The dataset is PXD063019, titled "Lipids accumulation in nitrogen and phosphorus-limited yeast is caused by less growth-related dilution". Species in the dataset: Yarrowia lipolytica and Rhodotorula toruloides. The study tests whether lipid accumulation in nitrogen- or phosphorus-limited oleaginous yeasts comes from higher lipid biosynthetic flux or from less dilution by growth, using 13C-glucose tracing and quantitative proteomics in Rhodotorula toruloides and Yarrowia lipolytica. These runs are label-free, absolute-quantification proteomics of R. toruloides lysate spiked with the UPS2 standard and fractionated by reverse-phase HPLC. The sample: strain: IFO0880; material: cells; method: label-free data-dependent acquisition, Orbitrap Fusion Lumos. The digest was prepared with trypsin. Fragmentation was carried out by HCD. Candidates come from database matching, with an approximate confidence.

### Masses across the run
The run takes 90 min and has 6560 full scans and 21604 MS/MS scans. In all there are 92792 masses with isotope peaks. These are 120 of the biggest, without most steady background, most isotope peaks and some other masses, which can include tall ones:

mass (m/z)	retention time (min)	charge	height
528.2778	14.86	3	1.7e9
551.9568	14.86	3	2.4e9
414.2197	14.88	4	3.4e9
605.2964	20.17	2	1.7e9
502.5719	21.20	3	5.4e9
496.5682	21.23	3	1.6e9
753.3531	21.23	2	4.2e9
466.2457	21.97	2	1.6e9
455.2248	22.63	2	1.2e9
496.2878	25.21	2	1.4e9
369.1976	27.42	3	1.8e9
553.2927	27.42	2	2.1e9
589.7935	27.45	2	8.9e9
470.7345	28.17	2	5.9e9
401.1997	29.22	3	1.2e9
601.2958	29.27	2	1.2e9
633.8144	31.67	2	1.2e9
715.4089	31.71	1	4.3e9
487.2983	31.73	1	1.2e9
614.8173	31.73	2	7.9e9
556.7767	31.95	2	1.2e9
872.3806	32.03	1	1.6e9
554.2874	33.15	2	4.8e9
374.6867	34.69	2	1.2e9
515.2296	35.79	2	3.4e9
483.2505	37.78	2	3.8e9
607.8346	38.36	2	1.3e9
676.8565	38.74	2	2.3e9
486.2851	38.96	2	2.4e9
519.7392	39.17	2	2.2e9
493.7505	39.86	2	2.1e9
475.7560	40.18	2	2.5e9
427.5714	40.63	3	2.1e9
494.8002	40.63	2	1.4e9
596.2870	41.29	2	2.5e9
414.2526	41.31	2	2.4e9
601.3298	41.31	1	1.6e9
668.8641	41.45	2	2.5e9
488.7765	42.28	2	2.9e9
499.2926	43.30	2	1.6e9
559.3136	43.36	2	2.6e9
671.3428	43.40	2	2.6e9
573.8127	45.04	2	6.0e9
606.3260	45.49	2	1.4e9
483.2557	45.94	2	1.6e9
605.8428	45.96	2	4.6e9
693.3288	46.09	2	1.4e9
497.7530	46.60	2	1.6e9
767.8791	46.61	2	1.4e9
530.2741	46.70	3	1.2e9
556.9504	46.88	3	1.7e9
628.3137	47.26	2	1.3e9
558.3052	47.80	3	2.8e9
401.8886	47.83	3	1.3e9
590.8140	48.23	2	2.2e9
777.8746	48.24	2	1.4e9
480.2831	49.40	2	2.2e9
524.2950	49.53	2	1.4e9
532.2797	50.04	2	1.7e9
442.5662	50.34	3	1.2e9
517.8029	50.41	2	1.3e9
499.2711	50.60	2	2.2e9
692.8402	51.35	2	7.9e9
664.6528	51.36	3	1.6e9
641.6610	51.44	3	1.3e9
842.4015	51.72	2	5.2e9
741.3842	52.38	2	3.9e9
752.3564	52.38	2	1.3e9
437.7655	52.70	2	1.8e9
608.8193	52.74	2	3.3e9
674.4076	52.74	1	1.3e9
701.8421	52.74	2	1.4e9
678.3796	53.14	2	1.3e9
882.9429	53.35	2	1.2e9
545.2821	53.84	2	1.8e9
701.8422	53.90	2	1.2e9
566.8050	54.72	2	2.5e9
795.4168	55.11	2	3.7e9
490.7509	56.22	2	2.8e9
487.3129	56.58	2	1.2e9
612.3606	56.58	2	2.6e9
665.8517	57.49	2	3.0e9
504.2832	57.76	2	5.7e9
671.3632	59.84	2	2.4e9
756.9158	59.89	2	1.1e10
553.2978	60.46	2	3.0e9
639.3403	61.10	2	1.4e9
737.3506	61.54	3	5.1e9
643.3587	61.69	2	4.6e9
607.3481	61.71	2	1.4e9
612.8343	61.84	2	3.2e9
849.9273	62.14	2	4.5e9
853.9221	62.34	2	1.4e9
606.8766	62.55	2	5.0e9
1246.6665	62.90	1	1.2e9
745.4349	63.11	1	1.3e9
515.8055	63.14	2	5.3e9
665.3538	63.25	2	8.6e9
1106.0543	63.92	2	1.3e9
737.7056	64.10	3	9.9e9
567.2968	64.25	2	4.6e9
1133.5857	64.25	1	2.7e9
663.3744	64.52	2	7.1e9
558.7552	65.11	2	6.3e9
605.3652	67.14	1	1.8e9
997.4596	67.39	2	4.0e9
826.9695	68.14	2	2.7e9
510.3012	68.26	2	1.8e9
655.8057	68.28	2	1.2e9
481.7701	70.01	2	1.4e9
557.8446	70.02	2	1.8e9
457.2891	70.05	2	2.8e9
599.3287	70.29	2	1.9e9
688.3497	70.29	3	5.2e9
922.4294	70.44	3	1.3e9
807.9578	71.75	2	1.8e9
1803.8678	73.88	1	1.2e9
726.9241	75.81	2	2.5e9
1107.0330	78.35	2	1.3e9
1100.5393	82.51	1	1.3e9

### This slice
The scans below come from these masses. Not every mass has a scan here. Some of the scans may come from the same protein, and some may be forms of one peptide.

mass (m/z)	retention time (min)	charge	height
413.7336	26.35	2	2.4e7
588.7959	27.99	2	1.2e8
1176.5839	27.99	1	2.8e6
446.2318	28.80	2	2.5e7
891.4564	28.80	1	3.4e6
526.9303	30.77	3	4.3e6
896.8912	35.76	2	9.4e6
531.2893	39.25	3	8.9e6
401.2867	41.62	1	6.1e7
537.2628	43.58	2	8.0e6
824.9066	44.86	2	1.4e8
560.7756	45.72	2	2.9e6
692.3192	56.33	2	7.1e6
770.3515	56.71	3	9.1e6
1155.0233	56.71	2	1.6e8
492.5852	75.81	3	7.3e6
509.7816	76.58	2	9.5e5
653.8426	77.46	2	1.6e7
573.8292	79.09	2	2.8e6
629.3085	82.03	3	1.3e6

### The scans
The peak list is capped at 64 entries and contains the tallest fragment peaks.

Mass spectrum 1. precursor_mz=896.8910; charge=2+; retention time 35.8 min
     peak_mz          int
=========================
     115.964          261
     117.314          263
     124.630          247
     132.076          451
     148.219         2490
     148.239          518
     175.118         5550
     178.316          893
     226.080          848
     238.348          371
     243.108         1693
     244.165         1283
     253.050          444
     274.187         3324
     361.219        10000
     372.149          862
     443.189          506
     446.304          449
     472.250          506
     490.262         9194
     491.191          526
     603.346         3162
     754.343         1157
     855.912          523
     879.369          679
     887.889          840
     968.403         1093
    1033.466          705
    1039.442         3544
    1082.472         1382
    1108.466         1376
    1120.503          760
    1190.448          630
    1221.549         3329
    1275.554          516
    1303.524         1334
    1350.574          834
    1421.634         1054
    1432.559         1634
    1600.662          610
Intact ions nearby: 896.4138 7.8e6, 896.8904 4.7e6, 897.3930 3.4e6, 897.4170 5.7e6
Best hit: NQEAETSHAAC[Trioxidation]LESVR (confidence 90%)
Source protein: DinB-like domain-containing protein (FGENESH: predicted gene_8.359, A0A0K3CI47)
Fragment annotation: 175.118 (y1), 274.187 (y2), 361.219 (y3), 490.262 (y4), 603.346 (y5), 754.343 (y6), 1033.466 (y9), 1120.503 (y10), 1221.549 (y11), 1350.574 (y12), 1421.634 (y13), 243.108 (b2), 372.149 (b3), 443.189 (b4), 968.403 (b9), 1039.442 (b10), 1190.448 (b11), 1303.524 (b12), 1432.559 (b13), 472.250 (y4-H2O), 226.080 (b2-NH3), 879.369 (b8-H2O), 1600.662 (b15-H2O), 887.889 (parent-H2O^2)

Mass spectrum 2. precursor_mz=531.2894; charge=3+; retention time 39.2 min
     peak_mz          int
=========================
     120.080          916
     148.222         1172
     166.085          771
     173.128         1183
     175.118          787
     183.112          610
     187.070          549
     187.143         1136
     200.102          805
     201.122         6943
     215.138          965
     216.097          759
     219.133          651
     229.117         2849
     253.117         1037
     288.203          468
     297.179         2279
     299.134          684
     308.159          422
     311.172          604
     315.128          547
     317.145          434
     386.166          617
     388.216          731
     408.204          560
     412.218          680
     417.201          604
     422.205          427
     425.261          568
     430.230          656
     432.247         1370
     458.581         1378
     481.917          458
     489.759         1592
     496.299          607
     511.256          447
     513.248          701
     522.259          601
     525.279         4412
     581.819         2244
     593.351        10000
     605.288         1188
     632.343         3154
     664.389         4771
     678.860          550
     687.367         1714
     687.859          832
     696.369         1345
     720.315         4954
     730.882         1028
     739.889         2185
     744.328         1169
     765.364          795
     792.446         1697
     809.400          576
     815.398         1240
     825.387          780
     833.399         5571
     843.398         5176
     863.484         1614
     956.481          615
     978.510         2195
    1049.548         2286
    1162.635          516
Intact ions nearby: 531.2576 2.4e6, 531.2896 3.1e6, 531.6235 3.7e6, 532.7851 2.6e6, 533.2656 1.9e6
Best hit: LSQTLADAQAPAHIR (confidence 99%)
Source protein: Importin-95 (AAT19DRAFT_10624, A0A2S9ZZB5)
Fragment annotation: 175.118 (y1), 288.203 (y2), 425.261 (y3), 496.299 (y4), 593.351 (y5), 297.179 (y5^2), 664.389 (y6), 792.446 (y7), 863.484 (y8), 432.247 (y8^2), 978.510 (y9), 489.759 (y9^2), 1049.548 (y10), 525.279 (y10^2), 1162.635 (y11), 581.819 (y11^2), 632.343 (y12^2), 696.369 (y13^2), 739.889 (y14^2), 201.122 (b2), 430.230 (b4), 388.216 (y7-NH3^2), 687.367 (y13-H2O^2), 687.859 (y13-NH3^2), 730.882 (y14-H2O^2), 183.112 (b2-H2O), 311.172 (b3-H2O), 412.218 (b4-H2O), 173.128 (a2), 187.070 (AD internal), 187.143 (TL-CO internal), 200.102 (AQ internal), 215.138 (TL internal), 216.097 (SQ internal), 299.134 (SQT-H2O internal), 315.128 (DAQ internal), 317.145 (SQT internal), 386.166 (ADAQ internal)

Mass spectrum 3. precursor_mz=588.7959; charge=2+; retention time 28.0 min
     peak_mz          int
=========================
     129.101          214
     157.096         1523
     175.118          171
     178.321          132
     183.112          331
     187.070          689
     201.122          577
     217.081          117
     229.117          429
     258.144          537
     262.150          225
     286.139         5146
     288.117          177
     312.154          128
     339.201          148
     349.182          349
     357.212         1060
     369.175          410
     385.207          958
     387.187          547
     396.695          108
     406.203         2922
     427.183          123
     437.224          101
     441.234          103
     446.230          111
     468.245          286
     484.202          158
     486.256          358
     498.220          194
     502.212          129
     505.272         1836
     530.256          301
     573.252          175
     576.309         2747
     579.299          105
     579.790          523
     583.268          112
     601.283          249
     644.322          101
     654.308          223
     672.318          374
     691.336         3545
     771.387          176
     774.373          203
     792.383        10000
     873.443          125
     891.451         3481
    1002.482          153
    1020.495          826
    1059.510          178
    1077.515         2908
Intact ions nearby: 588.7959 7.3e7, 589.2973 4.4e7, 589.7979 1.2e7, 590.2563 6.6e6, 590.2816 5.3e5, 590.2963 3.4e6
Best hit: VGEVTDAVGSSR (confidence 99%)
Source protein: BY PROTMAP: gi|472587821|gb|EMS25317.1| phospholipase A-2-activating protein [Rhodosporidium toruloides NP11] gi|647398882|emb|CDR43145.1| RHTO0S07e08812g1_1 [Rhodosporidium toruloides] (FGENESH: predicted gene_7.296, A0A0K3CHT3)
Fragment annotation: 175.118 (y1), 262.150 (y2), 349.182 (y3), 406.203 (y4), 505.272 (y5), 576.309 (y6), 691.336 (y7), 792.383 (y8), 396.695 (y8^2), 891.451 (y9), 446.230 (y9^2), 1020.495 (y10), 1077.515 (y11), 157.096 (b2), 286.139 (b3), 385.207 (b4), 486.256 (b5), 601.283 (b6), 672.318 (b7), 771.387 (b8), 774.373 (y8-H2O), 873.443 (y9-H2O), 437.224 (y9-H2O^2), 1059.510 (y11-H2O), 530.256 (y11-H2O^2), 468.245 (b5-H2O), 583.268 (b6-H2O), 654.308 (b7-H2O), 129.101 (a2), 258.144 (a3), 357.212 (a4), 644.322 (a7), 579.790 (parent-H2O^2), 183.112 (VT-H2O internal), 187.070 (GE internal), 201.122 (VT internal), 217.081 (TD internal), 229.117 (EV internal), 288.117 (TDA internal), 387.187 (GEVT internal)

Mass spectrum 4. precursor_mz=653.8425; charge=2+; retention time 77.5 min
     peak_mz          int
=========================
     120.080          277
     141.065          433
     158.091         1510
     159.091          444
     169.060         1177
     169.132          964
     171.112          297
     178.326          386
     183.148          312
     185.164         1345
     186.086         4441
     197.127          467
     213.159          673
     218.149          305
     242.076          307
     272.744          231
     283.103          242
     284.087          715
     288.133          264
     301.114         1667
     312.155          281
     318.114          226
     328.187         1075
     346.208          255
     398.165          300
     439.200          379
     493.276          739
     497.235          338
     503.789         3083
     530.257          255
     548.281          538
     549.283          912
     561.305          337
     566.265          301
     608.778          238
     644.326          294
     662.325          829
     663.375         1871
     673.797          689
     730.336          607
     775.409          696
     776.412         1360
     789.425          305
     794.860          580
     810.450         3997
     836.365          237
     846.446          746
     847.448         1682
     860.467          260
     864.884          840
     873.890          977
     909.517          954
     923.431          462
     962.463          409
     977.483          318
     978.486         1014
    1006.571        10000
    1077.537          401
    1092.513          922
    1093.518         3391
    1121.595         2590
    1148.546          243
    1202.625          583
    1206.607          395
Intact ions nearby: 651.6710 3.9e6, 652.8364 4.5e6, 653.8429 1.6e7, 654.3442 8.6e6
Best hit: NADPVFGLFQAK (confidence 99%)
Source protein: FGENESH: predicted gene_2.115 protein (FGENESH: predicted gene_2.115, A0A0K3C992)
Fragment annotation: 218.149 (y2), 346.208 (y3), 493.276 (y4), 663.375 (y6), 810.450 (y7), 909.517 (y8), 1006.571 (y9), 503.789 (y9^2), 1121.595 (y10), 561.305 (y10^2), 186.086 (b2), 301.114 (b3), 398.165 (b4), 497.235 (b5), 169.060 (b2-NH3), 283.103 (b3-H2O), 284.087 (b3-NH3), 158.091 (a2), 169.132 (PV-CO internal), 171.112 (GL internal), 197.127 (PV internal), 312.155 (DPV internal), 120.080 (immonium F)

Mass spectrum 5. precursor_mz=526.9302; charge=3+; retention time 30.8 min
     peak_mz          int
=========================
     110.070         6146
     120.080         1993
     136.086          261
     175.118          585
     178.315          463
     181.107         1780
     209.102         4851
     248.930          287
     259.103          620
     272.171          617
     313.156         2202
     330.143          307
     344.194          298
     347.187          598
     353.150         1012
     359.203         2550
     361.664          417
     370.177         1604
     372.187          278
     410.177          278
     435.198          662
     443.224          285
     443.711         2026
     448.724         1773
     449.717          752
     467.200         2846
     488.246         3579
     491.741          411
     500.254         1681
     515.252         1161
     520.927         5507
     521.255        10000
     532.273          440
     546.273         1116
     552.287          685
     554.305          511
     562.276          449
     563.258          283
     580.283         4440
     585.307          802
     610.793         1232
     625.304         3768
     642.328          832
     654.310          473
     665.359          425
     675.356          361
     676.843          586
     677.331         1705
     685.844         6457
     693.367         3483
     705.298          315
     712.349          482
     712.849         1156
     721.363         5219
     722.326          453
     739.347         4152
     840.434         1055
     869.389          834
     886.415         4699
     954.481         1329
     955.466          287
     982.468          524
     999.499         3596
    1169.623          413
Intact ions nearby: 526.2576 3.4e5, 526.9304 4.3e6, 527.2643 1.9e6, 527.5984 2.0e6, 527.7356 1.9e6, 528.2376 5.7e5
Best hit: unidentified

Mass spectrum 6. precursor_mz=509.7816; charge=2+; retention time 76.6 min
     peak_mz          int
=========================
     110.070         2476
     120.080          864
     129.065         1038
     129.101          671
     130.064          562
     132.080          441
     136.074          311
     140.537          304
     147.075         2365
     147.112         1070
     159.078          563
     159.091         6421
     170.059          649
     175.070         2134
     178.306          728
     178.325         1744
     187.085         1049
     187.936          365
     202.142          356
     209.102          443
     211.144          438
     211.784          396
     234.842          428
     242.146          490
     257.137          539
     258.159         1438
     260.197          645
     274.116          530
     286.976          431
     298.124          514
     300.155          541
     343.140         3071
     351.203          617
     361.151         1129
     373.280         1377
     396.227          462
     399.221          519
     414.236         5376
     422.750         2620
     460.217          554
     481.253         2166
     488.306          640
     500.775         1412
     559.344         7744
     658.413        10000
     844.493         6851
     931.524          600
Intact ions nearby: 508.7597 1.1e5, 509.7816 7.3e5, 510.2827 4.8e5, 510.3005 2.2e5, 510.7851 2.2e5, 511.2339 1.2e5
Best hit: SSWVADLLK (confidence 99%)
Source protein: Importin-95 (AAT19DRAFT_10624, A0A2S9ZZB5)
Fragment annotation: 147.112 (y1), 260.197 (y2), 373.280 (y3), 488.306 (y4), 559.344 (y5), 658.413 (y6), 844.493 (y7), 422.750 (y7^2), 931.524 (y8), 175.070 (b2), 361.151 (b3), 460.217 (b4), 129.101 (y1-H2O), 414.236 (y7-NH3^2), 343.140 (b3-H2O), 147.075 (a2), 500.775 (parent-H2O^2), 274.116 (SW internal), 300.155 (ADL internal), 399.221 (VADL internal), 159.091 (immonium W)

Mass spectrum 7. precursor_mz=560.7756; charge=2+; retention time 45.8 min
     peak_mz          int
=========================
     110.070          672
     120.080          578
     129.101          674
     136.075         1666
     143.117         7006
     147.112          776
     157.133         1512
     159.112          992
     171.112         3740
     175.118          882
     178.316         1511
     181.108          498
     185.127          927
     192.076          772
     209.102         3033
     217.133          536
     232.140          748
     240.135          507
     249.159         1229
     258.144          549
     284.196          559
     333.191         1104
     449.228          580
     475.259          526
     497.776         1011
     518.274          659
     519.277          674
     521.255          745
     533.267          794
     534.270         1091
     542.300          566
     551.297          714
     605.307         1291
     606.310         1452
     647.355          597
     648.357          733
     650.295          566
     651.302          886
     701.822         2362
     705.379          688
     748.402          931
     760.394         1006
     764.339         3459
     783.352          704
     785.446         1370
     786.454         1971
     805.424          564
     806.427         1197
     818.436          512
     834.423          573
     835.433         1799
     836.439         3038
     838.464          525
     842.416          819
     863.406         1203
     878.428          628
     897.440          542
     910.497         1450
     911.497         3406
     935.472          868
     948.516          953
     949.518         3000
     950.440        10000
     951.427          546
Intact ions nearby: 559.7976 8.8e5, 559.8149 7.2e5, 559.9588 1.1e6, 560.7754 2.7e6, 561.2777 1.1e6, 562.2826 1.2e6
Best hit: AVSVNEGMWK (confidence 98%)
Source protein: Pre-rRNA-processing protein IPI3 (AAT19DRAFT_10718, A0A2S9ZZI1)
Fragment annotation: 147.112 (y1), 333.191 (y2), 521.255 (y4), 650.295 (y5), 764.339 (y6), 863.406 (y7), 950.440 (y8), 171.112 (b2), 258.144 (b3), 129.101 (y1-H2O), 240.135 (b3-H2O), 143.117 (a2)

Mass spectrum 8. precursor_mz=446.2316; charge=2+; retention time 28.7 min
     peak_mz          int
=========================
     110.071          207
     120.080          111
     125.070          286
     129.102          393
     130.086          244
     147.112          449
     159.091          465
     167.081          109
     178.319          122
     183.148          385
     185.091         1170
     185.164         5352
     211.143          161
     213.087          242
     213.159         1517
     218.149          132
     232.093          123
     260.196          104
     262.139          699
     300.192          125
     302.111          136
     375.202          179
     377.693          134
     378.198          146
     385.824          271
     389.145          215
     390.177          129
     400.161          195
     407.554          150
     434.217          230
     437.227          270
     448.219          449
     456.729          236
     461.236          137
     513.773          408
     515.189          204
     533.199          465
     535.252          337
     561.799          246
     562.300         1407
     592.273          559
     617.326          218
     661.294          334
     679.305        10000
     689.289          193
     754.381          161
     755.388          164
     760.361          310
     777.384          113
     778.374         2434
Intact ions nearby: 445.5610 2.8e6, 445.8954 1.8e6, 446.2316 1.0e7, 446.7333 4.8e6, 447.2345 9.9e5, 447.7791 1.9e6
Best hit: IVSGSWDK (confidence 99%)
Source protein: BY PROTMAP: gi|472587821|gb|EMS25317.1| phospholipase A-2-activating protein [Rhodosporidium toruloides NP11] gi|647398882|emb|CDR43145.1| RHTO0S07e08812g1_1 [Rhodosporidium toruloides] (FGENESH: predicted gene_7.296, A0A0K3CHT3)
Fragment annotation: 147.112 (y1), 262.139 (y2), 448.219 (y3), 535.252 (y4), 592.273 (y5), 679.305 (y6), 778.374 (y7), 213.159 (b2), 300.192 (b3), 129.102 (y1-H2O), 130.086 (y1-NH3), 661.294 (y6-H2O), 760.361 (y7-H2O), 185.164 (a2), 437.227 (parent-H2O^2), 232.093 (SGS internal), 302.111 (WD internal), 389.145 (SWD internal), 159.091 (immonium W)

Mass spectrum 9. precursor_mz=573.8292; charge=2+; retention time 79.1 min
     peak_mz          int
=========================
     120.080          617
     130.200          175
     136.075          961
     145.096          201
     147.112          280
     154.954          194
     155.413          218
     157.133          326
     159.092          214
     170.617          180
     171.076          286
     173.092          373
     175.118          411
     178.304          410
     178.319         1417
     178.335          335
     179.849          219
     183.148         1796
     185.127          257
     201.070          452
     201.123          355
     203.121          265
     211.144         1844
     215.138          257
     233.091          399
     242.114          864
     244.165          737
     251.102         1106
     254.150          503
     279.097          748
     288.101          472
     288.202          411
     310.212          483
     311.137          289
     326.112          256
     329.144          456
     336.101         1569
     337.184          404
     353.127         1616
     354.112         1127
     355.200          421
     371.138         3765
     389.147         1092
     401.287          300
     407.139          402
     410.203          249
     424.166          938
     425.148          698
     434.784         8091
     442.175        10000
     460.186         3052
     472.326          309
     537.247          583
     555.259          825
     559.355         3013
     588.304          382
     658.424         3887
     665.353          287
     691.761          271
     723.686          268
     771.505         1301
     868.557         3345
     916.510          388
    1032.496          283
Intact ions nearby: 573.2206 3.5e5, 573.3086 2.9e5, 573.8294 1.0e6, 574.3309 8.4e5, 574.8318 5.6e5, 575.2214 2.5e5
Best hit: YDPLVSALLR (confidence 99%)
Source protein: Importin-95 (AAT19DRAFT_10624, A0A2S9ZZB5)
Fragment annotation: 175.118 (y1), 288.202 (y2), 401.287 (y3), 472.326 (y4), 559.355 (y5), 658.424 (y6), 771.505 (y7), 868.557 (y8), 434.784 (y8^2), 279.097 (b2), 588.304 (b5), 251.102 (a2), 310.212 (PLV internal), 136.075 (immonium Y)

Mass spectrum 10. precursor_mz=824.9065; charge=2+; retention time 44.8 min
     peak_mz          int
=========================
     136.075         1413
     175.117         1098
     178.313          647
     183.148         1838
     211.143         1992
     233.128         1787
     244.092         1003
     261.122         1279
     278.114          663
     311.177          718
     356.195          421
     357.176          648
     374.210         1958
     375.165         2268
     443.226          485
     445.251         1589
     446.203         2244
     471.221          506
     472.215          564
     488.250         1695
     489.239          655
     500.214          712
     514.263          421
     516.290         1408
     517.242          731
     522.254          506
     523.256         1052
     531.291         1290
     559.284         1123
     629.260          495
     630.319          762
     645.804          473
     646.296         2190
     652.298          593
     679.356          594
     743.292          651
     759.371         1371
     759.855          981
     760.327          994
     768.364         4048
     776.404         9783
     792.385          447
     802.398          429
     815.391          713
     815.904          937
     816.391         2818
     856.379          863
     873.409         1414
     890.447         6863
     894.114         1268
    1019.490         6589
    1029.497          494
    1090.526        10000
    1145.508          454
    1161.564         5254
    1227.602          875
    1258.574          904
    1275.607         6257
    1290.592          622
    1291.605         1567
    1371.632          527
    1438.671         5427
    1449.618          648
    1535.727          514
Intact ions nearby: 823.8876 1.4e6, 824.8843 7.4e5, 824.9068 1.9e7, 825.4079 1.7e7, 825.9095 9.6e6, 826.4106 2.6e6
Best hit: LPYNAAENPYAAAQR (confidence 99%)
Source protein: BY PROTMAP: gi|472587821|gb|EMS25317.1| phospholipase A-2-activating protein [Rhodosporidium toruloides NP11] gi|647398882|emb|CDR43145.1| RHTO0S07e08812g1_1 [Rhodosporidium toruloides] (FGENESH: predicted gene_7.296, A0A0K3CHT3)
Fragment annotation: 175.117 (y1), 445.251 (y4), 516.290 (y5), 679.356 (y6), 776.404 (y7), 890.447 (y8), 1019.490 (y9), 1090.526 (y10), 1161.564 (y11), 1438.671 (y13), 1535.727 (y14), 768.364 (y14^2), 211.143 (b2), 374.210 (b3), 488.250 (b4), 559.284 (b5), 630.319 (b6), 759.371 (b7), 873.409 (b8), 1275.607 (b12), 759.855 (y14-NH3^2), 356.195 (b3-H2O), 471.221 (b4-NH3), 856.379 (b8-NH3), 1258.574 (b12-NH3), 183.148 (a2), 531.291 (a5), 815.904 (parent-H2O^2), 816.391 (parent-NH3^2), 233.128 (PY-CO internal), 244.092 (EN internal), 261.122 (PY internal), 278.114 (YN internal), 375.165 (PYN internal), 446.203 (PYNA internal), 517.242 (PYNAA internal), 136.075 (immonium Y)

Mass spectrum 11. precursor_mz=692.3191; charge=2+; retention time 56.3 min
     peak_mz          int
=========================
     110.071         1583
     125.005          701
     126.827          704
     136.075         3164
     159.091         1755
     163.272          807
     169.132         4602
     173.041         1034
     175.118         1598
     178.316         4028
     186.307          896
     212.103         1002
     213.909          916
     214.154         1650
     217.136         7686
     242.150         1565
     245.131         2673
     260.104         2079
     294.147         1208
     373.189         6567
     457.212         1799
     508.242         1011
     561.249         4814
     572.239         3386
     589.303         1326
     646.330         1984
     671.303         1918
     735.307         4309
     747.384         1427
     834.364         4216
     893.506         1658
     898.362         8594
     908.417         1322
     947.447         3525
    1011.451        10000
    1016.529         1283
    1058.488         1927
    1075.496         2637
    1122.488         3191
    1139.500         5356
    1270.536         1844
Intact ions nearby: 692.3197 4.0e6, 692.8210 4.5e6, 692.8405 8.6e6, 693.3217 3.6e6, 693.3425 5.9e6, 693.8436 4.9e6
Best hit: IMQLYYDYM[Oxidation]K (confidence 99%)
Source protein: Importin-95 (AAT19DRAFT_10624, A0A2S9ZZB5)
Fragment annotation: 294.147 (y2), 457.212 (y3), 572.239 (y4), 735.307 (y5), 898.362 (y6), 1011.451 (y7), 1139.500 (y8), 1270.536 (y9), 245.131 (b2), 373.189 (b3), 508.242 (y4-CH4SO), 671.303 (y5-CH4SO), 834.364 (y6-CH4SO), 947.447 (y7-CH4SO), 1122.488 (y8-NH3), 561.249 (y8-H2O^2), 217.136 (a2), 214.154 (QL-CO internal), 242.150 (QL internal), 260.104 (MQ internal), 136.075 (immonium Y)

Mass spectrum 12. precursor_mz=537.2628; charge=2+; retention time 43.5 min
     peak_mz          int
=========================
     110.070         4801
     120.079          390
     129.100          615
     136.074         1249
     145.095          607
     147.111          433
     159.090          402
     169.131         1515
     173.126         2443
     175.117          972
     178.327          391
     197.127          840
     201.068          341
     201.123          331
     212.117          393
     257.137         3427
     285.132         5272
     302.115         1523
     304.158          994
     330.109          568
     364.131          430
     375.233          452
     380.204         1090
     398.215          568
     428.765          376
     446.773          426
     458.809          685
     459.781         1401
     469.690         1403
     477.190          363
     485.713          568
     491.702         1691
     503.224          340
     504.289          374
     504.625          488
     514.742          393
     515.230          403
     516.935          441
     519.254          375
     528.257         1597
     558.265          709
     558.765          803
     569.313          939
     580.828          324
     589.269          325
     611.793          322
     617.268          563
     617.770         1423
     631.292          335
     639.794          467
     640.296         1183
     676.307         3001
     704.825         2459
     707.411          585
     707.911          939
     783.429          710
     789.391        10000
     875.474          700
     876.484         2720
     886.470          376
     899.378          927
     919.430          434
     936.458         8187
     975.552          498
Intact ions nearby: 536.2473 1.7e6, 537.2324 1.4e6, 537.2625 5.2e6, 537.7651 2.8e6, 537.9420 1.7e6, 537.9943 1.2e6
Best hit: HFLSSC[Nethylmaleimide]VR (confidence 80%); or something else (confidence 20%)
Source protein: FGENESH: predicted gene_2.115 protein (FGENESH: predicted gene_2.115, A0A0K3C992), if the peptide is right
Fragment annotation: 175.117 (y1), 589.269 (y4), 676.307 (y5), 789.391 (y6), 936.458 (y7), 285.132 (b2), 398.215 (b3), 919.430 (y7-NH3), 380.204 (b3-H2O), 257.137 (a2), 528.257 (parent-H2O^2), 173.126 (LS-CO internal), 201.123 (LS internal), 110.070 (immonium H), 120.079 (immonium F)

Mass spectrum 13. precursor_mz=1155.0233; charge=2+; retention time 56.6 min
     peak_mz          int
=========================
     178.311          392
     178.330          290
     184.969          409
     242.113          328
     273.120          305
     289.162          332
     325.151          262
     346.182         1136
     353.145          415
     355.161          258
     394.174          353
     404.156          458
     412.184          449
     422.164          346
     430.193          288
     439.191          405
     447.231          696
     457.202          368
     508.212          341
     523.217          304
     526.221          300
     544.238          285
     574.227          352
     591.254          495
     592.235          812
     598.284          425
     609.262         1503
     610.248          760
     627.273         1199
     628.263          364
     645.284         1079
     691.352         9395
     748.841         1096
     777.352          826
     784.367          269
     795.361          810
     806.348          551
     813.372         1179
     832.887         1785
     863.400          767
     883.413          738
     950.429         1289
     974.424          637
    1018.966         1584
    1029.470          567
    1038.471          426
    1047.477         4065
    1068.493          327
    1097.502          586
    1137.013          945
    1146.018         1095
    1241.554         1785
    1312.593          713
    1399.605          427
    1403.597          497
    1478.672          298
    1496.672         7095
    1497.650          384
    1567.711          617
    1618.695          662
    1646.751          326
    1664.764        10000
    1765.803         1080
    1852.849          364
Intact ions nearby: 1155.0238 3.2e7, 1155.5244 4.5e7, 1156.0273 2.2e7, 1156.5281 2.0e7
Best hit: SQGPSSTPAPSASGFSGDPFTGGGR (confidence 99%)
Source protein: BY PROTMAP: gi|472587821|gb|EMS25317.1| phospholipase A-2-activating protein [Rhodosporidium toruloides NP11] gi|647398882|emb|CDR43145.1| RHTO0S07e08812g1_1 [Rhodosporidium toruloides] (FGENESH: predicted gene_7.296, A0A0K3CHT3)
Fragment annotation: 289.162 (y3), 346.182 (y4), 447.231 (y5), 691.352 (y7), 863.400 (y9), 950.429 (y10), 1097.502 (y11), 1241.554 (y13), 1312.593 (y14), 1496.672 (y16), 748.841 (y16^2), 1567.711 (y17), 784.367 (y17^2), 1664.764 (y18), 832.887 (y18^2), 1765.803 (y19), 883.413 (y19^2), 1852.849 (y20), 1018.966 (y22^2), 1047.477 (y23^2), 273.120 (b3), 457.202 (b5), 544.238 (b6), 645.284 (b7), 813.372 (b9), 1068.493 (b12), 1618.695 (b18), 1478.672 (y16-H2O), 1646.751 (y18-H2O), 1038.471 (y23-H2O^2), 353.145 (b4-NH3), 439.191 (b5-H2O), 526.221 (b6-H2O), 627.273 (b7-H2O), 628.263 (b7-NH3), 795.361 (b9-H2O), 1146.018 (parent-H2O^2), 242.113 (GPS internal)

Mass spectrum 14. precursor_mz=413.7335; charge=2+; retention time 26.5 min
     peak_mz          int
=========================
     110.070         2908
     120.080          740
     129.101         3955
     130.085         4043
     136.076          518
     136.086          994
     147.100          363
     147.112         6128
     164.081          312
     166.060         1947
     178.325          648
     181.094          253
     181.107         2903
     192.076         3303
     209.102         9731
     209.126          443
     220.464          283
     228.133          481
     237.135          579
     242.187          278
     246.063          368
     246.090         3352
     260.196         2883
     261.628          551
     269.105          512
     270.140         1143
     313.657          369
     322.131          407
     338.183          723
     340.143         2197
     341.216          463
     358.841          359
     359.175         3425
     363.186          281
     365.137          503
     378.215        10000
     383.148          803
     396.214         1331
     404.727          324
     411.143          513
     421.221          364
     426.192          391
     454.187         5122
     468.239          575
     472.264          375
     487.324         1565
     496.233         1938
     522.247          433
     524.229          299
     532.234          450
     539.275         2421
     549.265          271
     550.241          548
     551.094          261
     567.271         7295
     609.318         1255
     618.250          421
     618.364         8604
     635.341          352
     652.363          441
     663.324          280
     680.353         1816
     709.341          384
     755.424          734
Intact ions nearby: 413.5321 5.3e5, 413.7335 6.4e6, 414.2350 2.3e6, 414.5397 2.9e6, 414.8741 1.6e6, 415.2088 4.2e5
Best hit: AHMNILK (confidence 99%)
Source protein: FGENESH: predicted gene_2.115 protein (FGENESH: predicted gene_2.115, A0A0K3C992)
Fragment annotation: 147.112 (y1), 260.196 (y2), 487.324 (y4), 618.364 (y5), 755.424 (y6), 378.215 (y6^2), 209.102 (b2), 340.143 (b3), 454.187 (b4), 567.271 (b5), 680.353 (b6), 129.101 (y1-H2O), 130.085 (y1-NH3), 242.187 (y2-H2O), 322.131 (b3-H2O), 549.265 (b5-H2O), 550.241 (b5-NH3), 663.324 (b6-NH3), 181.107 (a2), 426.192 (a4), 539.275 (a5), 652.363 (a6), 404.727 (parent-H2O^2), 228.133 (NI internal), 246.090 (MN internal), 269.105 (HM internal), 341.216 (NIL internal), 359.175 (MNI internal), 383.148 (HMN internal), 496.233 (HMNI internal), 110.070 (immonium H)

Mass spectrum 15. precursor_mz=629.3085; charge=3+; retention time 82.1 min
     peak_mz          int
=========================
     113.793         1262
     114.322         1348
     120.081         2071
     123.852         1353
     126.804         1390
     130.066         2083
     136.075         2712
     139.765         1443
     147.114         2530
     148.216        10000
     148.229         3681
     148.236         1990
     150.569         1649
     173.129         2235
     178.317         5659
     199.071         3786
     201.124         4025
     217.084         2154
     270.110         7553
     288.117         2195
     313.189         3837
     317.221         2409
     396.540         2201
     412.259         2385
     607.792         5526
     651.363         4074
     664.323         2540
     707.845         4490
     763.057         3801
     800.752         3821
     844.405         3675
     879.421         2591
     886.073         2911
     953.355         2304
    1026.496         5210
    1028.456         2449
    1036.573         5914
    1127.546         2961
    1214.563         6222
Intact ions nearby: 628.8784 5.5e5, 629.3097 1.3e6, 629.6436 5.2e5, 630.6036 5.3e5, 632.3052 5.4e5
Best hit: DTALASISTFC[Nethylmaleimide]PHLER (confidence 99%)
Source protein: RHTO0S10e05842g1_1 (RHTO0S_10e05842g, A0A061BBA9)
Fragment annotation: 651.363 (y5), 879.421 (y6), 1026.496 (y7), 1127.546 (y8), 1214.563 (y9), 607.792 (y9^2), 664.323 (y10^2), 707.845 (y11^2), 217.084 (b2), 288.117 (b3), 199.071 (b2-H2O), 270.110 (b3-H2O), 120.081 (immonium F)

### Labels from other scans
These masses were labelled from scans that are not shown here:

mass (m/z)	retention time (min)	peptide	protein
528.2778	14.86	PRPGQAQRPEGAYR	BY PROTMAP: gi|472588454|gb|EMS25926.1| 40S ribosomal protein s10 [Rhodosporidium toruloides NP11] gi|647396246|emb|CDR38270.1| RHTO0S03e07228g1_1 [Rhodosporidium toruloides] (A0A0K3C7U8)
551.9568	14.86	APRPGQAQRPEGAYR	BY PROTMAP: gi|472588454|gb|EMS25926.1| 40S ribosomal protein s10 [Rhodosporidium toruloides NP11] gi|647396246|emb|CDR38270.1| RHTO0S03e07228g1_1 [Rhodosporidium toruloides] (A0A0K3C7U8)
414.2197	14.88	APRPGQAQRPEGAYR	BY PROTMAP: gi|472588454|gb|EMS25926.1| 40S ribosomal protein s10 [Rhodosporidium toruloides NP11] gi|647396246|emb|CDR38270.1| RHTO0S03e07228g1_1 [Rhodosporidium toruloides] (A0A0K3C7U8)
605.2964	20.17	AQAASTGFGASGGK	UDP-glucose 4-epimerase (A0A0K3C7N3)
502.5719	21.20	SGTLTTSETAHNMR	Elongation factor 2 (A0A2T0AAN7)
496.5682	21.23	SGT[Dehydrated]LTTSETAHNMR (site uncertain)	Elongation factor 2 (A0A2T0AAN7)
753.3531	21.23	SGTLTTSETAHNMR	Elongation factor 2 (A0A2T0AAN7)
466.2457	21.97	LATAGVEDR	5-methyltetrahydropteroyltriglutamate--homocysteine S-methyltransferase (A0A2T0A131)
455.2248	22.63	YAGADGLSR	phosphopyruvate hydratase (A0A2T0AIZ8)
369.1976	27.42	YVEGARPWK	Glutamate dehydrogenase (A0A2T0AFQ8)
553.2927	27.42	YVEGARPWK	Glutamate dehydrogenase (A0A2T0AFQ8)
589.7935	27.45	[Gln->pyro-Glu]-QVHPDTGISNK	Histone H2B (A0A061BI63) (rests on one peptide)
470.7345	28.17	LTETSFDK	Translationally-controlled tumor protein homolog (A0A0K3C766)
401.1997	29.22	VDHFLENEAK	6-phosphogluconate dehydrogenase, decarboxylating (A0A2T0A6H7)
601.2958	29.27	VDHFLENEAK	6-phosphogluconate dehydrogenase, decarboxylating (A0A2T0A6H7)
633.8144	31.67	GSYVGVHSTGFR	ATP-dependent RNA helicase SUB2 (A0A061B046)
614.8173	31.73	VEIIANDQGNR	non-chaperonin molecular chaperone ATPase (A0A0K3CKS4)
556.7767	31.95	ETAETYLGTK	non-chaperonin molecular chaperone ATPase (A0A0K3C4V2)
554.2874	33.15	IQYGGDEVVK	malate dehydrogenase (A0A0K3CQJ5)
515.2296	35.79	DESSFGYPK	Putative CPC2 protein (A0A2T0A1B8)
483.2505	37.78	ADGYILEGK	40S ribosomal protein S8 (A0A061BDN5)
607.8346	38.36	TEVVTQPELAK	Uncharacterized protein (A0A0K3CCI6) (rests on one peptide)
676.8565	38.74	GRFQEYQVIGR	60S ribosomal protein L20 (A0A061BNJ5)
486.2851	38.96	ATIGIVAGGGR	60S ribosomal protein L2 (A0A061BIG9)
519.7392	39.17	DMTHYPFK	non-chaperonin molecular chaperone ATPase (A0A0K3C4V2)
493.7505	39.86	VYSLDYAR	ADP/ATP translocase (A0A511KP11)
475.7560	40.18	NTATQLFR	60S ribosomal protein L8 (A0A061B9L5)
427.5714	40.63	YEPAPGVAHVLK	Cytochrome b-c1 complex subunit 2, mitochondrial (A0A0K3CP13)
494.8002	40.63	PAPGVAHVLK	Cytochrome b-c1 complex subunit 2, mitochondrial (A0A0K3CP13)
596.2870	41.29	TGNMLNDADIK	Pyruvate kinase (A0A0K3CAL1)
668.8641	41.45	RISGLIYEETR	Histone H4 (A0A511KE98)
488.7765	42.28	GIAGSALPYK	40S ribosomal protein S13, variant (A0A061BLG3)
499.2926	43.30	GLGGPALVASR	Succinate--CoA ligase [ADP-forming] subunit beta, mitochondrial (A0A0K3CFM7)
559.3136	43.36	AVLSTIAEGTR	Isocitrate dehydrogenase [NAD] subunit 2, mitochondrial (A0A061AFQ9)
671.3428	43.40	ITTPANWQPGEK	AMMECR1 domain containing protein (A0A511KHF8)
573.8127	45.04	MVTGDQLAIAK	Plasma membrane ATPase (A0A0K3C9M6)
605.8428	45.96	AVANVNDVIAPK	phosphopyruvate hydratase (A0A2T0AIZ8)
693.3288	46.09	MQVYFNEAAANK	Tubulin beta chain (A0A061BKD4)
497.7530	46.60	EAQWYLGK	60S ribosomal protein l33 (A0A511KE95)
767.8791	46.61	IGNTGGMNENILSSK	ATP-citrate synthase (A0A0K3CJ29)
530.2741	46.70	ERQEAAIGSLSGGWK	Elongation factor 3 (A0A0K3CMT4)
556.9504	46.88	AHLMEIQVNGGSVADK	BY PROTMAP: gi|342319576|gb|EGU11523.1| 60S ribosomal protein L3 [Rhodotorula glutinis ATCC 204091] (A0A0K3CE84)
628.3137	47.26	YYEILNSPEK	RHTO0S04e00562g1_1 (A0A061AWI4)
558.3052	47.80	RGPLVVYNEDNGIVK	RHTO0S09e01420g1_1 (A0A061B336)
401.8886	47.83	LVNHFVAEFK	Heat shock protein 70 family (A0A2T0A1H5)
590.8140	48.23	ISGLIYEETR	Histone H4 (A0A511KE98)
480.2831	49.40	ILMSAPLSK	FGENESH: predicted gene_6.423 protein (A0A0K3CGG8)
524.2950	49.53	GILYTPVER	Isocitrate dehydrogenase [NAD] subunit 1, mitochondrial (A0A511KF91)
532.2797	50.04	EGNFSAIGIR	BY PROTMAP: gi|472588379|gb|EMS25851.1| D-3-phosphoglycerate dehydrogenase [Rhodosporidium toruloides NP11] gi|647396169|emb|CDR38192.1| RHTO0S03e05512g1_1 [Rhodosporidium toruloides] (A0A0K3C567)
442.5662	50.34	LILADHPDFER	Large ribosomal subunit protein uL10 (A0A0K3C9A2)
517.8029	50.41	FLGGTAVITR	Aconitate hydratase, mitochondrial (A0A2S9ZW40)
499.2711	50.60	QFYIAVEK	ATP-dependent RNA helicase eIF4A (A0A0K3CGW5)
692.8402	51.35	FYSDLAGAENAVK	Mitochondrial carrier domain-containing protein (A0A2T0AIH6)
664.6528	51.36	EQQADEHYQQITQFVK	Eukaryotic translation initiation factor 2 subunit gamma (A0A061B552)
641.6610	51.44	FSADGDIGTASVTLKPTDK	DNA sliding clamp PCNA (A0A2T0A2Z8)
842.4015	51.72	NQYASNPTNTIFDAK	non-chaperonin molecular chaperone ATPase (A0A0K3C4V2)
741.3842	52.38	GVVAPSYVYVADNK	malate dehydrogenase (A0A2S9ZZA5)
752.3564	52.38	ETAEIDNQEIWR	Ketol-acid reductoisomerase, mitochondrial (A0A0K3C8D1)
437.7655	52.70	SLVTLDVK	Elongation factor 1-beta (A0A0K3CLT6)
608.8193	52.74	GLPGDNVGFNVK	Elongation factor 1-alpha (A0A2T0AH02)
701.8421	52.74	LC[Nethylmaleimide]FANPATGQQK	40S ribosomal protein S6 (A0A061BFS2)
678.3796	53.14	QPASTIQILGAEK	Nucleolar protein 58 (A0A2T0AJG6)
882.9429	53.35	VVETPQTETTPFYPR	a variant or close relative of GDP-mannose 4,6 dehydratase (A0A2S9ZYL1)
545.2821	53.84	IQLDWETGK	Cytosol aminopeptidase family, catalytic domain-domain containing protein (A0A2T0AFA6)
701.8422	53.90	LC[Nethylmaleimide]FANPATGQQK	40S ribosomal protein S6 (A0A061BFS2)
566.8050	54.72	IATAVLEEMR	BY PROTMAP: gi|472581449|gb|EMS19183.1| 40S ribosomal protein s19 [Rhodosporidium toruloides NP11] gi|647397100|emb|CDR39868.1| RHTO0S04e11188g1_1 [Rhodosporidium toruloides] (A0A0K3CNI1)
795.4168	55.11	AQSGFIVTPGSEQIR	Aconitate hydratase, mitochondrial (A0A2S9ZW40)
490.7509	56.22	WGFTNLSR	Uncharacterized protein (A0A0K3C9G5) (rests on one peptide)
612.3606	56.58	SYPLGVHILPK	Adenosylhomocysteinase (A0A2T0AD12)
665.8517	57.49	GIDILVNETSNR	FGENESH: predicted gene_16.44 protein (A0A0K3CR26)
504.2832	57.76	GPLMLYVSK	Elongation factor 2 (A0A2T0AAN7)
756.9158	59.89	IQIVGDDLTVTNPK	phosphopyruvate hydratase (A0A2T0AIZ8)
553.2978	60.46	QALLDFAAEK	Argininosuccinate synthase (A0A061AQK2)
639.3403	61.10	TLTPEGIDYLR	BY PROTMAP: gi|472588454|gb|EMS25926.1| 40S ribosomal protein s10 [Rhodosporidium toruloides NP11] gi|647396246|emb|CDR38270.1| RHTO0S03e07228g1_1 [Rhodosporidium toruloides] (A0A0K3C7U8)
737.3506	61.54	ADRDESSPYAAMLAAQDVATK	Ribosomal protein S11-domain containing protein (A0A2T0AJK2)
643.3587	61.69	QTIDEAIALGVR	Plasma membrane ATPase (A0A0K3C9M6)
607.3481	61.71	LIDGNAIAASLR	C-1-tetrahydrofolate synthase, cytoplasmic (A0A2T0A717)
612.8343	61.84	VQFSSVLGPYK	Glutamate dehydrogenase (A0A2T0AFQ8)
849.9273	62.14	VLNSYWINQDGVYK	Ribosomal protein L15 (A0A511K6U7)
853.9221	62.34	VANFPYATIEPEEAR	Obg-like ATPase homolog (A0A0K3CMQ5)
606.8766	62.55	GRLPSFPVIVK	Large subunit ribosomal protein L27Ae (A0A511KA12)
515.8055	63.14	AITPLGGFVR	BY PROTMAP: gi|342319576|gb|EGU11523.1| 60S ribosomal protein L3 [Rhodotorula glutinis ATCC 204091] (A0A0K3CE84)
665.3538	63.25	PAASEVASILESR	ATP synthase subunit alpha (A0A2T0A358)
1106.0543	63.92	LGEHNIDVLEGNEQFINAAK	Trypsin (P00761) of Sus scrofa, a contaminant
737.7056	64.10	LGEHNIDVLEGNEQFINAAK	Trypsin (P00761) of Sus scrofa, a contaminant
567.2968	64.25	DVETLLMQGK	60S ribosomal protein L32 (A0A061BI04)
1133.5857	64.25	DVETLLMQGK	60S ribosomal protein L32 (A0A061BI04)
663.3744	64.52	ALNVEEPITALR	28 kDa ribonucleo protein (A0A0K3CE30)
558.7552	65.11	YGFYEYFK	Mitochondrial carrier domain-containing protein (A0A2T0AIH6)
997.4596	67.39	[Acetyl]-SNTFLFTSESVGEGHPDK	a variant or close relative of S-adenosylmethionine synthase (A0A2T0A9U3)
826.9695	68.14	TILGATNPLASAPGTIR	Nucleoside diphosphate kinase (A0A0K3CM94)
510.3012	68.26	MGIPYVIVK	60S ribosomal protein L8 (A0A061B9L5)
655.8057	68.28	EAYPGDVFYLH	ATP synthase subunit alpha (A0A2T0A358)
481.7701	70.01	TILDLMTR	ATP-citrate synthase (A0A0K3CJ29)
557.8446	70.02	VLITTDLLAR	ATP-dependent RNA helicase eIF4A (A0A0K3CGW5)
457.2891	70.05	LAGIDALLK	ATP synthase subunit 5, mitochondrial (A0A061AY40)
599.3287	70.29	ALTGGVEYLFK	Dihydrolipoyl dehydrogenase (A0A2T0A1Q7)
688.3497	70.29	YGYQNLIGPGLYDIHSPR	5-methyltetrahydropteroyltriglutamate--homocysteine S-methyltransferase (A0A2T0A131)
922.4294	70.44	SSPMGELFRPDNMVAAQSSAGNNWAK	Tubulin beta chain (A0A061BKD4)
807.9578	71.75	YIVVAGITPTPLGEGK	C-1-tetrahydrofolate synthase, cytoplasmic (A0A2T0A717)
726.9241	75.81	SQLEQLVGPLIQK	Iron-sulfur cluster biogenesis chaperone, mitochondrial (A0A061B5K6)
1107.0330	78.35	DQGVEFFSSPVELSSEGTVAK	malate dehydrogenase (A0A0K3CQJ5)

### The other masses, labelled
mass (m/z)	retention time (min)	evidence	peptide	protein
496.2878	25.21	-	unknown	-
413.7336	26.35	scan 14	AHMNILK	FGENESH: predicted gene_2.115 protein (A0A0K3C992)
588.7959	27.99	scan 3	VGEVTDAVGSSR	BY PROTMAP: gi|472587821|gb|EMS25317.1| phospholipase A-2-activating protein [Rhodosporidium toruloides NP11] gi|647398882|emb|CDR43145.1| RHTO0S07e08812g1_1 [Rhodosporidium toruloides] (A0A0K3CHT3)
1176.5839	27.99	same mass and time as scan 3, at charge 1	VGEVTDAVGSSR	BY PROTMAP: gi|472587821|gb|EMS25317.1| phospholipase A-2-activating protein [Rhodosporidium toruloides NP11] gi|647398882|emb|CDR43145.1| RHTO0S07e08812g1_1 [Rhodosporidium toruloides] (A0A0K3CHT3)
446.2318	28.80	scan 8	IVSGSWDK	BY PROTMAP: gi|472587821|gb|EMS25317.1| phospholipase A-2-activating protein [Rhodosporidium toruloides NP11] gi|647398882|emb|CDR43145.1| RHTO0S07e08812g1_1 [Rhodosporidium toruloides] (A0A0K3CHT3)
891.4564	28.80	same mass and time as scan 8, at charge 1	IVSGSWDK	BY PROTMAP: gi|472587821|gb|EMS25317.1| phospholipase A-2-activating protein [Rhodosporidium toruloides NP11] gi|647398882|emb|CDR43145.1| RHTO0S07e08812g1_1 [Rhodosporidium toruloides] (A0A0K3CHT3)
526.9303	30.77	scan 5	unknown	-
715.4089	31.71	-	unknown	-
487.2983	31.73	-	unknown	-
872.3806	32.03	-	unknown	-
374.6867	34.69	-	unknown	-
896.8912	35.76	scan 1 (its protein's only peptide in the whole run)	NQEAETSHAAC[Trioxidation]LESVR	DinB-like domain-containing protein (A0A0K3CI47) (rests on one peptide)
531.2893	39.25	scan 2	LSQTLADAQAPAHIR	Importin-95 (A0A2S9ZZB5)
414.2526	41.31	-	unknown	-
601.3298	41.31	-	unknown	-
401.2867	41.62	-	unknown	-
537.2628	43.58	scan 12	HFLSSC[Nethylmaleimide]VR (uncertain)	FGENESH: predicted gene_2.115 protein (A0A0K3C992), if the peptide is right
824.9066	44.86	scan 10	LPYNAAENPYAAAQR	BY PROTMAP: gi|472587821|gb|EMS25317.1| phospholipase A-2-activating protein [Rhodosporidium toruloides NP11] gi|647398882|emb|CDR43145.1| RHTO0S07e08812g1_1 [Rhodosporidium toruloides] (A0A0K3CHT3)
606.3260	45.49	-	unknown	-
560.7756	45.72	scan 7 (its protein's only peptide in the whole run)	AVSVNEGMWK	Pre-rRNA-processing protein IPI3 (A0A2S9ZZI1) (rests on one peptide)
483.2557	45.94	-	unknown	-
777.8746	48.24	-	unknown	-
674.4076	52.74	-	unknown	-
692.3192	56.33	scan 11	IMQLYYDYM[Oxidation]K	Importin-95 (A0A2S9ZZB5)
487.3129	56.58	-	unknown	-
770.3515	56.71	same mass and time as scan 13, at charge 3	SQGPSSTPAPSASGFSGDPFTGGGR	BY PROTMAP: gi|472587821|gb|EMS25317.1| phospholipase A-2-activating protein [Rhodosporidium toruloides NP11] gi|647398882|emb|CDR43145.1| RHTO0S07e08812g1_1 [Rhodosporidium toruloides] (A0A0K3CHT3)
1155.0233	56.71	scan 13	SQGPSSTPAPSASGFSGDPFTGGGR	BY PROTMAP: gi|472587821|gb|EMS25317.1| phospholipase A-2-activating protein [Rhodosporidium toruloides NP11] gi|647398882|emb|CDR43145.1| RHTO0S07e08812g1_1 [Rhodosporidium toruloides] (A0A0K3CHT3)
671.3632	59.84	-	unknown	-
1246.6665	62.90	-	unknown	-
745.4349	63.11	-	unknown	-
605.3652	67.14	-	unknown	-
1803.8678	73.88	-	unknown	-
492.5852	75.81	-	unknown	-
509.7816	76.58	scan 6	SSWVADLLK	Importin-95 (A0A2S9ZZB5)
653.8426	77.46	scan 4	NADPVFGLFQAK	FGENESH: predicted gene_2.115 protein (A0A0K3C992)
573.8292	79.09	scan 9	YDPLVSALLR	Importin-95 (A0A2S9ZZB5)
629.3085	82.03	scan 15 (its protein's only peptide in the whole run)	DTALASISTFC[Nethylmaleimide]PHLER	RHTO0S10e05842g1_1 (A0A061BBA9) (rests on one peptide)
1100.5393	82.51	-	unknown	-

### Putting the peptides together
- Scans 2, 6, 9 and 11: 4 peptides of Importin-95 (AAT19DRAFT_10624, A0A2S9ZZB5). These scans cover residues 40-54, 244-253, 495-504 and 825-833 of its 865 residues.
- Scans 3, 8, 10 and 13: 4 peptides of BY PROTMAP: gi|472587821|gb|EMS25317.1| phospholipase A-2-activating protein [Rhodosporidium toruloides NP11] gi|647398882|emb|CDR43145.1| RHTO0S07e08812g1_1 [Rhodosporidium toruloides] (FGENESH: predicted gene_7.296, A0A0K3CHT3). These scans cover residues 173-180, 438-449, 475-489 and 534-558 of its 838 residues.
- Scans 4 and 14: 2 peptides of FGENESH: predicted gene_2.115 protein (FGENESH: predicted gene_2.115, A0A0K3C992). These scans cover residues 681-687 and 843-854 of its 1024 residues. Scan 12 may belong here too.